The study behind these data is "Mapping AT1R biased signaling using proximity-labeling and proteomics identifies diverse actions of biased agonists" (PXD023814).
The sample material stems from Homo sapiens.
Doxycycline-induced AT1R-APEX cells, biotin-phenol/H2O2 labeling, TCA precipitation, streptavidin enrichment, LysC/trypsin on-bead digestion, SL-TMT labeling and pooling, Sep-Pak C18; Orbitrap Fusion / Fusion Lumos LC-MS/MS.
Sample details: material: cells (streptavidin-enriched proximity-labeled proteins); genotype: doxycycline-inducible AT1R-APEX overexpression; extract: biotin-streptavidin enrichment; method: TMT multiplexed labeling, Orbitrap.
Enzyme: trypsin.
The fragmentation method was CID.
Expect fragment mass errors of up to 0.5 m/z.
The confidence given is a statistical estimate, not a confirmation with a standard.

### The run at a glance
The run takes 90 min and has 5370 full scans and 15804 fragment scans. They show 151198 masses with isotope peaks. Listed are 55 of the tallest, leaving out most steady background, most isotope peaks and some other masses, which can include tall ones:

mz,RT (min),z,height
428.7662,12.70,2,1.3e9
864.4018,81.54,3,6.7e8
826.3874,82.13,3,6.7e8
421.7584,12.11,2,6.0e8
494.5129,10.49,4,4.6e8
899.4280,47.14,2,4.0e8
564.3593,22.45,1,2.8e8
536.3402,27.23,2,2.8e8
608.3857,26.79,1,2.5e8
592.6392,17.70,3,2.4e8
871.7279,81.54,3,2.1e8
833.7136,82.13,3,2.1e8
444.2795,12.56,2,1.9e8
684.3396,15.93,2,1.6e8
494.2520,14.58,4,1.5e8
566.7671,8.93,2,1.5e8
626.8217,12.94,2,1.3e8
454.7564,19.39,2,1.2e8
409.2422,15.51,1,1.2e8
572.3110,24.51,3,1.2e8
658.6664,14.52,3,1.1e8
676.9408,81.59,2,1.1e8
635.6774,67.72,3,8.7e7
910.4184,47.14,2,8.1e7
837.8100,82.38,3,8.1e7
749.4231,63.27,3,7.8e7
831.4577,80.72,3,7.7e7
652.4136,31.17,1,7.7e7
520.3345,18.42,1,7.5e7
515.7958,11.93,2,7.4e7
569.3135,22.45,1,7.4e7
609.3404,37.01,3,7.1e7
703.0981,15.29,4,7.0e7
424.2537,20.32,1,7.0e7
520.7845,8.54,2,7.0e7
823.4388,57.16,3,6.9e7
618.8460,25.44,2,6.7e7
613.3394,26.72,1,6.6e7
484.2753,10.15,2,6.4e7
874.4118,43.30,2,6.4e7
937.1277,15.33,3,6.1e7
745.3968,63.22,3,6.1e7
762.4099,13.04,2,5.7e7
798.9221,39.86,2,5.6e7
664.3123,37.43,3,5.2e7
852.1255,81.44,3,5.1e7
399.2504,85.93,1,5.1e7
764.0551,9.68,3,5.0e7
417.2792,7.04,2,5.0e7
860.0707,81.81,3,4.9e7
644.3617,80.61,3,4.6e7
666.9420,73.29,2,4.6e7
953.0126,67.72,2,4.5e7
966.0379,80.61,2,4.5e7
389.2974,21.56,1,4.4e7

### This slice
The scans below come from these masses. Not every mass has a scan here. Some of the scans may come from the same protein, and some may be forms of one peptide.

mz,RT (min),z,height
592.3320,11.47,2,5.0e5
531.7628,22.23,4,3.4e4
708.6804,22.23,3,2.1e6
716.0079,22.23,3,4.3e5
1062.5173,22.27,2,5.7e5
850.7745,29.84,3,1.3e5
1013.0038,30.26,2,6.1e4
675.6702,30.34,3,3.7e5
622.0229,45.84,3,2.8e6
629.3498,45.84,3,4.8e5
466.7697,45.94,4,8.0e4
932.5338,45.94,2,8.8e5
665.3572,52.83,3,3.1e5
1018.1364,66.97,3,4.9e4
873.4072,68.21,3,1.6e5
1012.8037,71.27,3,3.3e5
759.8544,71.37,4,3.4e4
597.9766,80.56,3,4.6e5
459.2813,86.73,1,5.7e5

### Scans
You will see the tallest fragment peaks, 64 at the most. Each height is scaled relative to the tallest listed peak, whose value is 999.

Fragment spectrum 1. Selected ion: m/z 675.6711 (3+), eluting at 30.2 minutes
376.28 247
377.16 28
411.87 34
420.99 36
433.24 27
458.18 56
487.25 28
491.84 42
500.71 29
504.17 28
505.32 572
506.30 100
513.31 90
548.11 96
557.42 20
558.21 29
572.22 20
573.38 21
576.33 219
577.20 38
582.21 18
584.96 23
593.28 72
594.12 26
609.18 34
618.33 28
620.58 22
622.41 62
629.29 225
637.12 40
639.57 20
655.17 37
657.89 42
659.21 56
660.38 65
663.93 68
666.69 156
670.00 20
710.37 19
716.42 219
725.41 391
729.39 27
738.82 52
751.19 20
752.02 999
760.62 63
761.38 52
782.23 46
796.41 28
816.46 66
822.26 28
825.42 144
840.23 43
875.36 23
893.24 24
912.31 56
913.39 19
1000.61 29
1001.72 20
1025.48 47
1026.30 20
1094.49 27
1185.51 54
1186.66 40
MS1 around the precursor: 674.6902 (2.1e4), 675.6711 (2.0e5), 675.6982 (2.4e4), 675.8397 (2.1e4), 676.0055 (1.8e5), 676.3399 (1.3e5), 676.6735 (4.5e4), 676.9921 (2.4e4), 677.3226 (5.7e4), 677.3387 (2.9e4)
Assignments: y1 +K(+229.16) = 376.28 | y2 +E = 505.32 | y3 +A = 576.33 | y6 +C(+57.02)YT = 1000.61 | y6^2+ = 500.71 | y7^2+ +L = 557.42 | b4 = 710.37 | b6 +SD = 912.31 | b7 +L = 1025.48 | b7^2+ = 513.31 | b8 +C(+57.02) = 1185.51 | b8^2+ = 593.28 | b10^2+ +YT = 725.41 | b12^2+ +AE = 825.42 | y2-H2O = 487.25 | y4-NH3 = 660.38 | b10-H2O^2+ = 716.42 | b11-H2O^2+ = 752.02 | y1 iso1 = 377.16 | y2 iso1 = 506.30 | y3 iso1 = 577.20 | b6 iso1 = 913.39 | y6 iso1 = 1001.72 | b7 iso1 = 1026.30 | b8 iso1 = 1186.66
Match: (+229.16)-SYETSDLC(+57.02)YTAEK(+229.16) (very strong)
Source protein: Microtubule-associated protein 1B (MAP1B, P46821)

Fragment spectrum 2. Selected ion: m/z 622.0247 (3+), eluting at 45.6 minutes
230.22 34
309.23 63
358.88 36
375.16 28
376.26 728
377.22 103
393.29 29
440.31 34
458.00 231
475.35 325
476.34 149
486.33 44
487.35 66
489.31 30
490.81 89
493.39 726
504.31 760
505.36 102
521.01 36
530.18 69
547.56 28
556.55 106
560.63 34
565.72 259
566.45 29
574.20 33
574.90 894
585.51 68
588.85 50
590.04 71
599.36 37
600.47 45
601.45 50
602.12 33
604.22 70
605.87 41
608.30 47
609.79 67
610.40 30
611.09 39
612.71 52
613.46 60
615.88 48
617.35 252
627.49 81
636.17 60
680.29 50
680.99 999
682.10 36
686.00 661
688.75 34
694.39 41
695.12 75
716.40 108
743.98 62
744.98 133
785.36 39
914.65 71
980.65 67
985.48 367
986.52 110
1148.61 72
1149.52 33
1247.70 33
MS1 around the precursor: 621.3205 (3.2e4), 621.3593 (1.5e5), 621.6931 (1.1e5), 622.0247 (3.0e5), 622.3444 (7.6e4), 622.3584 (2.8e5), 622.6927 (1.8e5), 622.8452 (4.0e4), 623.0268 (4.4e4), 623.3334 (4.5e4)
Assignments: y1 +K(+229.16) = 376.26 | y2 +Q = 504.31 | y3 +I = 617.35 | y3^2+ = 309.23 | y4 +V = 716.40 | y8^2+ = 590.04 | b5 = 785.36 | b6^2+ +E = 458.00 | b7 +A = 985.48 | b7^2+ = 493.39 | b8 +Y = 1148.61 | b8^2+ = 574.90 | b9 +V = 1247.70 | b10^2+ +I = 680.99 | b11^2+ +Q = 744.98 | y2-H2O = 486.33 | y2-NH3 = 487.35 | y3-H2O = 599.36 | y3-NH3 = 600.47 | b8-H2O^2+ = 565.72 | y1 iso1 = 377.22 | y2 iso1 = 505.36 | b7 iso1 = 986.52 | b8 iso1 = 1149.52
Match: (+229.16)-ETEPVEAYVIQK(+229.16) (very strong)
Source protein: Microtubule-associated protein 1B (MAP1B, P46821)

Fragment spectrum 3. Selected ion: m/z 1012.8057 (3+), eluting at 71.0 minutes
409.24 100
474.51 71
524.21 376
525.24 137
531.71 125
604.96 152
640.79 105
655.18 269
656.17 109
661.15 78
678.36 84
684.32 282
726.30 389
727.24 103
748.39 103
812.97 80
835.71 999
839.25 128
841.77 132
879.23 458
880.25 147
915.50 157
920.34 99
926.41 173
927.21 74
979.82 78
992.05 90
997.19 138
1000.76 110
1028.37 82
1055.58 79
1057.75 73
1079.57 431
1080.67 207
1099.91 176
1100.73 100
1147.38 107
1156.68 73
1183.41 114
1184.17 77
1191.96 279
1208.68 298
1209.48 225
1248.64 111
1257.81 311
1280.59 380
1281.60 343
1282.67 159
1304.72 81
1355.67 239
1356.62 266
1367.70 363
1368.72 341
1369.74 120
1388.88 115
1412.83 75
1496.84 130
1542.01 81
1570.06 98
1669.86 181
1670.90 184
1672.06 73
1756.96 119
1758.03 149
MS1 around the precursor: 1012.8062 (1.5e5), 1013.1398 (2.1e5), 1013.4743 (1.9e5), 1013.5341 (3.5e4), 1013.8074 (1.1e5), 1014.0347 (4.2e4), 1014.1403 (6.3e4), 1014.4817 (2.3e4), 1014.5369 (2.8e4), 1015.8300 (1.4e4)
Assignments: y3 +FSR = 409.24 | y4 +D = 524.21 | y5 +M = 655.18 | y6 +A = 726.30 | y8 +SL = 926.41 | y10 +EQ = 1183.41 | y11 +P = 1280.59 | y11^2+ = 640.79 | y12 +S = 1367.70 | y12^2+ = 684.32 | y14^2+ +QE = 812.97 | y15^2+ +G = 841.77 | y17^2+ +EF = 979.82 | b4 = 661.15 | b5 +S = 748.39 | b9 = 1208.68 | b9^2+ = 604.96 | b10 +F = 1355.67 | b10^2+ = 678.36 | b11 +G = 1412.83 | b13 +QE = 1669.86 | b13^2+ = 835.71 | b14^2+ +S = 879.23 | b16^2+ +PE = 992.05 | b18^2+ +QS = 1099.91 | b20^2+ +LA = 1191.96 | b8 or y19^2+ = 1079.57 | y4 iso1 = 525.24 | y5 iso1 = 656.17 | y6 iso1 = 727.24 | y11 iso1 = 1281.60 | y12 iso1 = 1368.72 | b13 iso1 = 1670.90
Match: (+229.16)-SEQSSMSIEFGQESPEQSLAMDFSR (very strong)
Source protein: Microtubule-associated protein 1B (MAP1B, P46821)

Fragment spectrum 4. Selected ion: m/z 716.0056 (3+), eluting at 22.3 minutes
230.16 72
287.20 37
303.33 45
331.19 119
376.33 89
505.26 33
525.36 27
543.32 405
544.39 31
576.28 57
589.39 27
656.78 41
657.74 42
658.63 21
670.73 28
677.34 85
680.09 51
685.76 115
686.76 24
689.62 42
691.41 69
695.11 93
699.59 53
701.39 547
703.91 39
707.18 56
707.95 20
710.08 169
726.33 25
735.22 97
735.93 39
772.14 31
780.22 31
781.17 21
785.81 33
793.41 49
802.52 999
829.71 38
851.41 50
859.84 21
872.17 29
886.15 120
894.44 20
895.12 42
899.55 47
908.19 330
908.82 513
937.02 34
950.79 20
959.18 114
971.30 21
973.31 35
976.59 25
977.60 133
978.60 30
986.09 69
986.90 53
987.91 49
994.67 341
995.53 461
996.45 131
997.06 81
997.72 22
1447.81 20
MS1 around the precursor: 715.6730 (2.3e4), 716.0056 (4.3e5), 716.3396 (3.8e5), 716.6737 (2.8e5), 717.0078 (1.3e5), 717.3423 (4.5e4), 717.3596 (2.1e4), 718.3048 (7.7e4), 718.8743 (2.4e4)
Assignments: y1 +K(+229.16) = 376.33 | y2 +E = 505.26 | y4 +TA = 677.34 | y8^2+ = 657.74 | y11^2+ +TST = 802.52 | y12^2+ +D = 859.84 | y13^2+ +P = 908.82 | b1 +(+229.16)-T = 331.19 | b3 +PD = 543.32 | b7 = 995.53 | b10^2+ +C(+57.02)YE(+21.98) = 735.22 | b11^2+ +T = 785.81 | b13^2+ +AE = 886.15 | y11-H2O^2+ = 793.41 | b3-H2O = 525.36 | b10-H2O^2+ = 726.33 | prec-H2O^3+ = 710.08 | b3 iso1 = 544.39 | b7 iso1 = 996.45
Match: (+229.16)-TPDTSTYC(+57.02)YETAEK(+229.16) + a sodium ion in place of a proton (+21.982 Da) (site open) (strong)
Source protein: Microtubule-associated protein 1B (MAP1B, P46821)

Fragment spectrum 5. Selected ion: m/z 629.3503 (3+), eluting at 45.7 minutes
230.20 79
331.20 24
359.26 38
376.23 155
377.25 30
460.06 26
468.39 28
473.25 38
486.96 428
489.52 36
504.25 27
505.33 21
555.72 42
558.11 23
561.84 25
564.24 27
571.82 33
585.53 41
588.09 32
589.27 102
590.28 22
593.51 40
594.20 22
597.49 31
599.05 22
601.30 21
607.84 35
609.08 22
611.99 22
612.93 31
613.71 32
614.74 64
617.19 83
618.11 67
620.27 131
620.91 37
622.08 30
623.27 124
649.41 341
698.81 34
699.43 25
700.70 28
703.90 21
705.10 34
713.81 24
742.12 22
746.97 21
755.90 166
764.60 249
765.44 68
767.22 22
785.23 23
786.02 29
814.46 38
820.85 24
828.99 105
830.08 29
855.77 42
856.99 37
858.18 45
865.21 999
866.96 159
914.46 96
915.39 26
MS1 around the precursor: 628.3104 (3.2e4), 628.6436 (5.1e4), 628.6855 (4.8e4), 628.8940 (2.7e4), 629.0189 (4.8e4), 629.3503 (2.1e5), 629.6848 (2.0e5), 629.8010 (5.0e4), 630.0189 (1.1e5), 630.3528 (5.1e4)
Assignments: y1 +K(+229.16) = 376.23 | y3 +IQ = 617.19 | y9^2+ = 649.41 | y11^2+ +TE = 764.60 | b3 +(+229.16)-ETE = 589.27 | a1 = 331.20 | prec-H2O^3+ = 623.27 | y1 iso1 = 377.25 | b3 iso1 = 590.28
Match: (+229.16)-ETEPVEAYVIQK(+229.16), carrying a sodium ion in place of a proton (+21.982 Da) at an undetermined site (strong)
Source protein: Microtubule-associated protein 1B (MAP1B, P46821)

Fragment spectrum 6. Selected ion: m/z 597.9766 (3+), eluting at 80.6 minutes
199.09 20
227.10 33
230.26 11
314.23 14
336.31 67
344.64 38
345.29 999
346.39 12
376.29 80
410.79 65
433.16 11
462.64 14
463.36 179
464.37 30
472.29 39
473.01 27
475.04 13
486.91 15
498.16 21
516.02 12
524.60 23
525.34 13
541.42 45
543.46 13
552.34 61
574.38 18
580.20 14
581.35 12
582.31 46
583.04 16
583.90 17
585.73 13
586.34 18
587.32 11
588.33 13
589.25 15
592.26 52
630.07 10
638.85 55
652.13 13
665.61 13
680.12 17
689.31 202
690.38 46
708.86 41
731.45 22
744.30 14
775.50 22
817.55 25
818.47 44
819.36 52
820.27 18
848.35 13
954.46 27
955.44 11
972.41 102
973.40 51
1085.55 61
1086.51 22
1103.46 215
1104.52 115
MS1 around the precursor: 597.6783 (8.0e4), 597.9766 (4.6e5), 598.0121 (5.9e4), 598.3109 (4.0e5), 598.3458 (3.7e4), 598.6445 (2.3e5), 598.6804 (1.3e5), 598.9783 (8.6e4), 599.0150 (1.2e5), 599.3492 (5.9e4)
Assignments: y1 +K(+229.16) = 376.29 | y2 +S = 463.36 | y3 +E = 592.26 | y4 +P = 689.31 | y4^2+ = 345.29 | y5^2+ +M = 410.79 | y8^2+ +DDL = 582.31 | y9^2+ +L = 638.85 | y11^2+ +SW = 775.50 | b6 = 744.30 | b8 +DL = 972.41 | b9 +M = 1103.46 | b9^2+ = 552.34 | b12^2+ +PES = 708.86 | b4-H2O = 498.16 | b8-H2O = 954.46 | y2 iso1 = 464.37 | y4 iso1 = 690.38 | b8-H2O iso1 = 955.44 | b8 iso1 = 973.40 | b9 iso1 = 1104.52
Match: ELSWLDDLMPESK(+229.16) (very strong)
Source protein: Sodium bicarbonate cotransporter 3 (SLC4A7, Q9Y6M7) (or a close relative)

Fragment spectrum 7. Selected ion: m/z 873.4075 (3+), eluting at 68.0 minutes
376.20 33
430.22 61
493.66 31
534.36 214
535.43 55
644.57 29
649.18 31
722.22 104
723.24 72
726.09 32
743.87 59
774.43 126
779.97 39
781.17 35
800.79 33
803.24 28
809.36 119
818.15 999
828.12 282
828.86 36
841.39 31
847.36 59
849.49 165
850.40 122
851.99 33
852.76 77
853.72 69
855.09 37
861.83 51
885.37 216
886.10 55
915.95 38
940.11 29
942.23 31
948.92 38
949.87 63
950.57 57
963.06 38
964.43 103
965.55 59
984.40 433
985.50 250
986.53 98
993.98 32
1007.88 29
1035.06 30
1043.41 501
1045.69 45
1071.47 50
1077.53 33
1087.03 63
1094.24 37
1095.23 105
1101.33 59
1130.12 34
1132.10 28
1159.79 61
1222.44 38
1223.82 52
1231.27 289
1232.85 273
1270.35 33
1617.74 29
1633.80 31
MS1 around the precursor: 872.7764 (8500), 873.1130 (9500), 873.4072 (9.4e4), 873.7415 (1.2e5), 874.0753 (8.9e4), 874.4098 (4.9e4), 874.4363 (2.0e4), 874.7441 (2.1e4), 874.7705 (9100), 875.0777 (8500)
Assignments: y1 +K(+229.16) = 376.20 | y3 +SA = 534.36 | y6 +ISD = 849.49 | y7 +D(+21.98) = 986.53 | y11^2+ = 774.43 | y12^2+ +S = 818.15 | y14^2+ +FD = 948.92 | y16^2+ +YE = 1095.23 | b2 +(+229.16)-AE = 430.22 | b4 +YE = 722.22 | b6 +FD = 984.40 | b7 +S = 1071.47 | b12^2+ = 885.37 | b15^2+ +ISD = 1043.41 | y12-NH3 = 1617.74 | b16-H2O^2+ = 1077.53 | a5 = 841.39 | y12-NH3^2+ or y12-H2O^2+ = 809.36 | y3 iso1 = 535.43
Match: (+229.16)-AEYEFDSPYWDDISDSAK(+229.16) with a sodium ion in place of a proton (+21.982 Da) (unlocalised) (strong)
Source protein: Calcium/calmodulin-dependent protein kinase type 1 (CAMK1, Q14012) (or a close relative)

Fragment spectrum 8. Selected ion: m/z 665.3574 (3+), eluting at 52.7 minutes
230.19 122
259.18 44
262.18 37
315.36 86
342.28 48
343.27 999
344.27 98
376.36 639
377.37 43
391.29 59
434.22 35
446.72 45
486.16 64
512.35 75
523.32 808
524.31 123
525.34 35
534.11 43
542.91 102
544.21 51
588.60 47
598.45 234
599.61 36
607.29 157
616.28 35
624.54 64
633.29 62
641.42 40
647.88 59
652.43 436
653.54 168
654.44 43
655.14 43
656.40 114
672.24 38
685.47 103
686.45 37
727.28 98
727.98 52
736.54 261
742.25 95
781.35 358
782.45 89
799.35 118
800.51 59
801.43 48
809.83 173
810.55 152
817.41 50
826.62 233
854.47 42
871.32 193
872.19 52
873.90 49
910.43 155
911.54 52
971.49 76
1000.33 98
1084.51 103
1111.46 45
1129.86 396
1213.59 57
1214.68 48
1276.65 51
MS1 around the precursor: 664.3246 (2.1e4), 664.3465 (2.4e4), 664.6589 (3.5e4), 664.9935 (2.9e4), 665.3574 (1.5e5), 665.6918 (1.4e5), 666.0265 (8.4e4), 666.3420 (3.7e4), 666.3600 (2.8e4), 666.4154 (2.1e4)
Assignments: y1 +K(+229.16) = 376.36 | y2 +F = 523.32 | y2^2+ = 262.18 | y3 +E = 652.43 | y4 +E = 781.35 | y5 +E = 910.43 | y6^2+ +L = 512.35 | y13^2+ = 826.62 | b1 +(+229.16)-I = 343.27 | b5 = 685.47 | b6 +N = 799.35 | b8 +N(+0.98)G = 971.49 | b8^2+ = 486.16 | b9 +L = 1084.51 | b9^2+ = 542.91 | b10 +E = 1213.59 | b10^2+ = 607.29 | b12^2+ +EE = 736.54 | b13^2+ +F = 809.83 | b12-H2O^2+ = 727.28 | a1 = 315.36 | b4 or y8^2+ = 598.45 | y1 iso1 = 377.37 | y2 iso1 = 524.31 | y3 iso1 = 653.54 | b5 iso1 = 686.45 | b6 iso1 = 800.51 | y5 iso1 = 911.54 | b10 iso1 = 1214.68
Match: (+229.16)-IPGTSNN(+0.98)GLEEEFK(+229.16) (moderate); (+229.16)-IPGTSN(+0.98)NGLEEEFK(+229.16) (very weak)
Too few site-determining ions to place the modification firmly.
Source protein: Receptor-type tyrosine-protein phosphatase alpha (PTPRA, P18433)

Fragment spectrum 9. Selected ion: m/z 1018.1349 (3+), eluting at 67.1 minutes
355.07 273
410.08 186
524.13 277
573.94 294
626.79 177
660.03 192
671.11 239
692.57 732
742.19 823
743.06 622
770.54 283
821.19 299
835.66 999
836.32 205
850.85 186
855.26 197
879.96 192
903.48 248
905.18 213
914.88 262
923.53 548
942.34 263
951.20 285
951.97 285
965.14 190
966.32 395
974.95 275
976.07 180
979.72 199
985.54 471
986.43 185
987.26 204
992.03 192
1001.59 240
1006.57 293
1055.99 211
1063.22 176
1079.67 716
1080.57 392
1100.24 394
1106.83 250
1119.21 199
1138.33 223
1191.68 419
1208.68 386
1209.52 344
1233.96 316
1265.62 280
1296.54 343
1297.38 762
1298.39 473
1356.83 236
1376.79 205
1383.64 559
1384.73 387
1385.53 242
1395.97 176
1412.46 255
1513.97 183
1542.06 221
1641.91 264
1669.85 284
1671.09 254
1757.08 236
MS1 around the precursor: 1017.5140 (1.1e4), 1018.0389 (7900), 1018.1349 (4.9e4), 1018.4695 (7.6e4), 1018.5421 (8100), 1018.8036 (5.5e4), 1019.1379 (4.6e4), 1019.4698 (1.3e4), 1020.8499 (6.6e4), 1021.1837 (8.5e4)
Compared with scan 3, the neutral mass is about 15.99 Da heavier. The peaks in common include that scan's b9, b11, b13, b13^2+, b16^2+, b20^2+ and y4. Moved by the same mass: scan 3's y5 to 671.11, y6 to 742.19, y8 to 942.34, y11 to 1296.54, y12 to 1383.64.
Assignments: y4 = 524.13 | y5 +M(+15.99) = 671.11 | y6 +A = 742.19 | y7 +L = 855.26 | y8 +S = 942.34 | y11 +PEQ = 1296.54 | y12 +S = 1383.64 | y12^2+ = 692.57 | y14^2+ +QE = 821.19 | y17^2+ +EFG = 987.26 | b7 = 966.32 | b8 +I = 1079.67 | b9 +E = 1208.68 | b11 +FG = 1412.46 | b13 +QE = 1669.85 | b13^2+ = 835.66 | b16^2+ +SPE = 992.03 | b17^2+ +Q = 1055.99 | b20^2+ +SLA = 1191.68 | b23^2+ +M(+15.99)DF = 1395.97 | b8 iso1 = 1080.57 | b9 iso1 = 1209.52 | y12 iso1 = 1384.73
Match: (+229.16)-SEQSSMSIEFGQESPEQSLAM(+15.99)DFSR (very strong)
Source protein: Microtubule-associated protein 1B (MAP1B, P46821)

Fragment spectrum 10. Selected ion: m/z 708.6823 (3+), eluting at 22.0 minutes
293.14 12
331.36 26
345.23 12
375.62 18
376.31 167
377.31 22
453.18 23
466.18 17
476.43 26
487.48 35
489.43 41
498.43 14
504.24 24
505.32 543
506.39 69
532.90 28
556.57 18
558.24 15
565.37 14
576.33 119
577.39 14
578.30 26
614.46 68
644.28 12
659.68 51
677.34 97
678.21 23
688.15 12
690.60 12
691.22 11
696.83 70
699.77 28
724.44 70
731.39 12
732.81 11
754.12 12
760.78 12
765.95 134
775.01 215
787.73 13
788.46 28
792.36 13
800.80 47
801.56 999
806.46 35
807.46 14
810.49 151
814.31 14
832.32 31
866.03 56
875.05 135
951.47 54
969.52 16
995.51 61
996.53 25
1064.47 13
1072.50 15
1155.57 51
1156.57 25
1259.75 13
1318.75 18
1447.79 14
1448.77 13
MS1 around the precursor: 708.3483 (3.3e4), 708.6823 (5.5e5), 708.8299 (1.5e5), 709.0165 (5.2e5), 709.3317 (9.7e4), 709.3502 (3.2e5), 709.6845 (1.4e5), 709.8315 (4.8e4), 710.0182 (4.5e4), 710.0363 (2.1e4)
Compared with scan 4, this peptide measures about 21.97 Da lighter. Recurring here: that scan's b1, b7, y1, y2 and y4. Moved by the same mass, divided by the ion's charge: scan 4's b10^2+ to 724.44, b11^2+ to 775.01, b13^2+ to 875.05.
Assignments: y1 +K(+229.16) = 376.31 | y2 +E = 505.32 | y3 +A = 576.33 | y4 +T = 677.34 | y5 +E = 806.46 | b1 +(+229.16)-T = 331.36 | b6 = 832.32 | b7 +Y = 995.51 | b8 +C(+57.02) = 1155.57 | b8^2+ = 578.30 | b10^2+ +YE = 724.44 | b11^2+ +T = 775.01 | b12^2+ +A = 810.49 | b13^2+ +E = 875.05 | y5-H2O = 788.46 | y6-H2O = 951.47 | b7-H2O^2+ = 489.43 | b11-H2O^2+ = 765.95 | b12-H2O^2+ = 801.56 | b13-H2O^2+ = 866.03 | y1 iso1 = 377.31 | y2 iso1 = 506.39 | y3 iso1 = 577.39 | y4 iso1 = 678.21 | y5 iso1 = 807.46 | b7 iso1 = 996.53 | b8 iso1 = 1156.57
Match: (+229.16)-TPDTSTYC(+57.02)YETAEK(+229.16) (very strong)
Source protein: Microtubule-associated protein 1B (MAP1B, P46821)

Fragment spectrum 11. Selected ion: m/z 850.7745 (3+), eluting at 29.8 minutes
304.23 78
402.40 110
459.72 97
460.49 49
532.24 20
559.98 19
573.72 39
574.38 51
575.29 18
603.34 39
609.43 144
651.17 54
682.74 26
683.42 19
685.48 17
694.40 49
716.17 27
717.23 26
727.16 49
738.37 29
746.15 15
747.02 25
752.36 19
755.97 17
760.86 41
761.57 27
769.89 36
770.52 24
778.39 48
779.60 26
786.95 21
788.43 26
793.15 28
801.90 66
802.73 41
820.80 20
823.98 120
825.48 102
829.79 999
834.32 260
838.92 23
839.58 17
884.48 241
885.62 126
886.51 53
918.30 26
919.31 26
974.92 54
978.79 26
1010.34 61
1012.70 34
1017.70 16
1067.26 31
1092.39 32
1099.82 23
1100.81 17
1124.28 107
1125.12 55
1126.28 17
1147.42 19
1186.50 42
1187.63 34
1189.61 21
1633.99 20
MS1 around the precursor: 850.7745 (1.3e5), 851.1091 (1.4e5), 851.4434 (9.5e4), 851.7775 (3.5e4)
Assignments: y2 +ER = 304.23 | y4 +LD = 532.24 | y5 +A = 603.34 | y8 +PAL = 884.48 | y9 +Q = 1012.70 | y11 +SS = 1186.50 | b3^2+ +(+229.16)-K(+229.16)TD = 402.40 | b4^2+ +D = 459.72 | b5 +V = 1017.70 | b7^2+ +EA = 609.43 | b10^2+ +M(+15.99)SS = 769.89 | b11^2+ +Q = 834.32 | b15^2+ = 1010.34 | b17^2+ +LD = 1124.28 | b10-H2O^2+ = 760.86 | y8 iso1 = 885.62 | y11 iso1 = 1187.63
Match: (+229.16)-K(+229.16)TDDVEAM(+15.99)SSQPALALDER (very strong)
Source protein: Microtubule-associated protein 1B (MAP1B, P46821)

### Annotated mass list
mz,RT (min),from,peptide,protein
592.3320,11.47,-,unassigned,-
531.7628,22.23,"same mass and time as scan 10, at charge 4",(+229.16)-TPDTSTYC(+57.02)YETAEK(+229.16),MAP1B
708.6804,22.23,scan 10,(+229.16)-TPDTSTYC(+57.02)YETAEK(+229.16),MAP1B
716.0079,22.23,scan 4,"(+229.16)-TPDTSTYC(+57.02)YETAEK(+229.16), carrying a sodium ion in place of a proton (+21.982 Da) at an undetermined site",MAP1B
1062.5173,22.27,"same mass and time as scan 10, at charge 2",(+229.16)-TPDTSTYC(+57.02)YETAEK(+229.16),MAP1B
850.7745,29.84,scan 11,(+229.16)-K(+229.16)TDDVEAM(+15.99)SSQPALALDER,MAP1B
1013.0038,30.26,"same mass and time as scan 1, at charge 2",(+229.16)-SYETSDLC(+57.02)YTAEK(+229.16),MAP1B
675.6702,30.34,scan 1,(+229.16)-SYETSDLC(+57.02)YTAEK(+229.16),MAP1B
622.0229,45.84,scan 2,(+229.16)-ETEPVEAYVIQK(+229.16),MAP1B
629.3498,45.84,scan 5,(+229.16)-ETEPVEAYVIQK(+229.16) with a sodium ion in place of a proton (+21.982 Da); the site is not settled,MAP1B
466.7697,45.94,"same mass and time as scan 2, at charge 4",(+229.16)-ETEPVEAYVIQK(+229.16),MAP1B
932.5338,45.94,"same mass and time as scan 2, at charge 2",(+229.16)-ETEPVEAYVIQK(+229.16),MAP1B
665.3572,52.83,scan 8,(+229.16)-IPGTSNN(+0.98)GLEEEFK(+229.16) (site uncertain),PTPRA
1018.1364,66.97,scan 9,(+229.16)-SEQSSMSIEFGQESPEQSLAM(+15.99)DFSR,MAP1B
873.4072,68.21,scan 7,"(+229.16)-AEYEFDSPYWDDISDSAK(+229.16) and a sodium ion in place of a proton (+21.982 Da), position not fixed by the fragments",CAMK1 (or a close relative)
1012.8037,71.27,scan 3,(+229.16)-SEQSSMSIEFGQESPEQSLAMDFSR,MAP1B
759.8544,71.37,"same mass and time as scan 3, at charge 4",(+229.16)-SEQSSMSIEFGQESPEQSLAMDFSR,MAP1B
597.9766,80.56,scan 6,ELSWLDDLMPESK(+229.16),SLC4A7 (or a close relative)
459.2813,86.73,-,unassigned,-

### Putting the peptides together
- Scans 1, 2, 3, 4, 5, 9, 10 and 11: 5 peptides of Microtubule-associated protein 1B (MAP1B, P46821). These scans cover residues 869-880, 1477-1495, 1640-1664, 2034-2047 and 2058-2070 of its 2468 residues.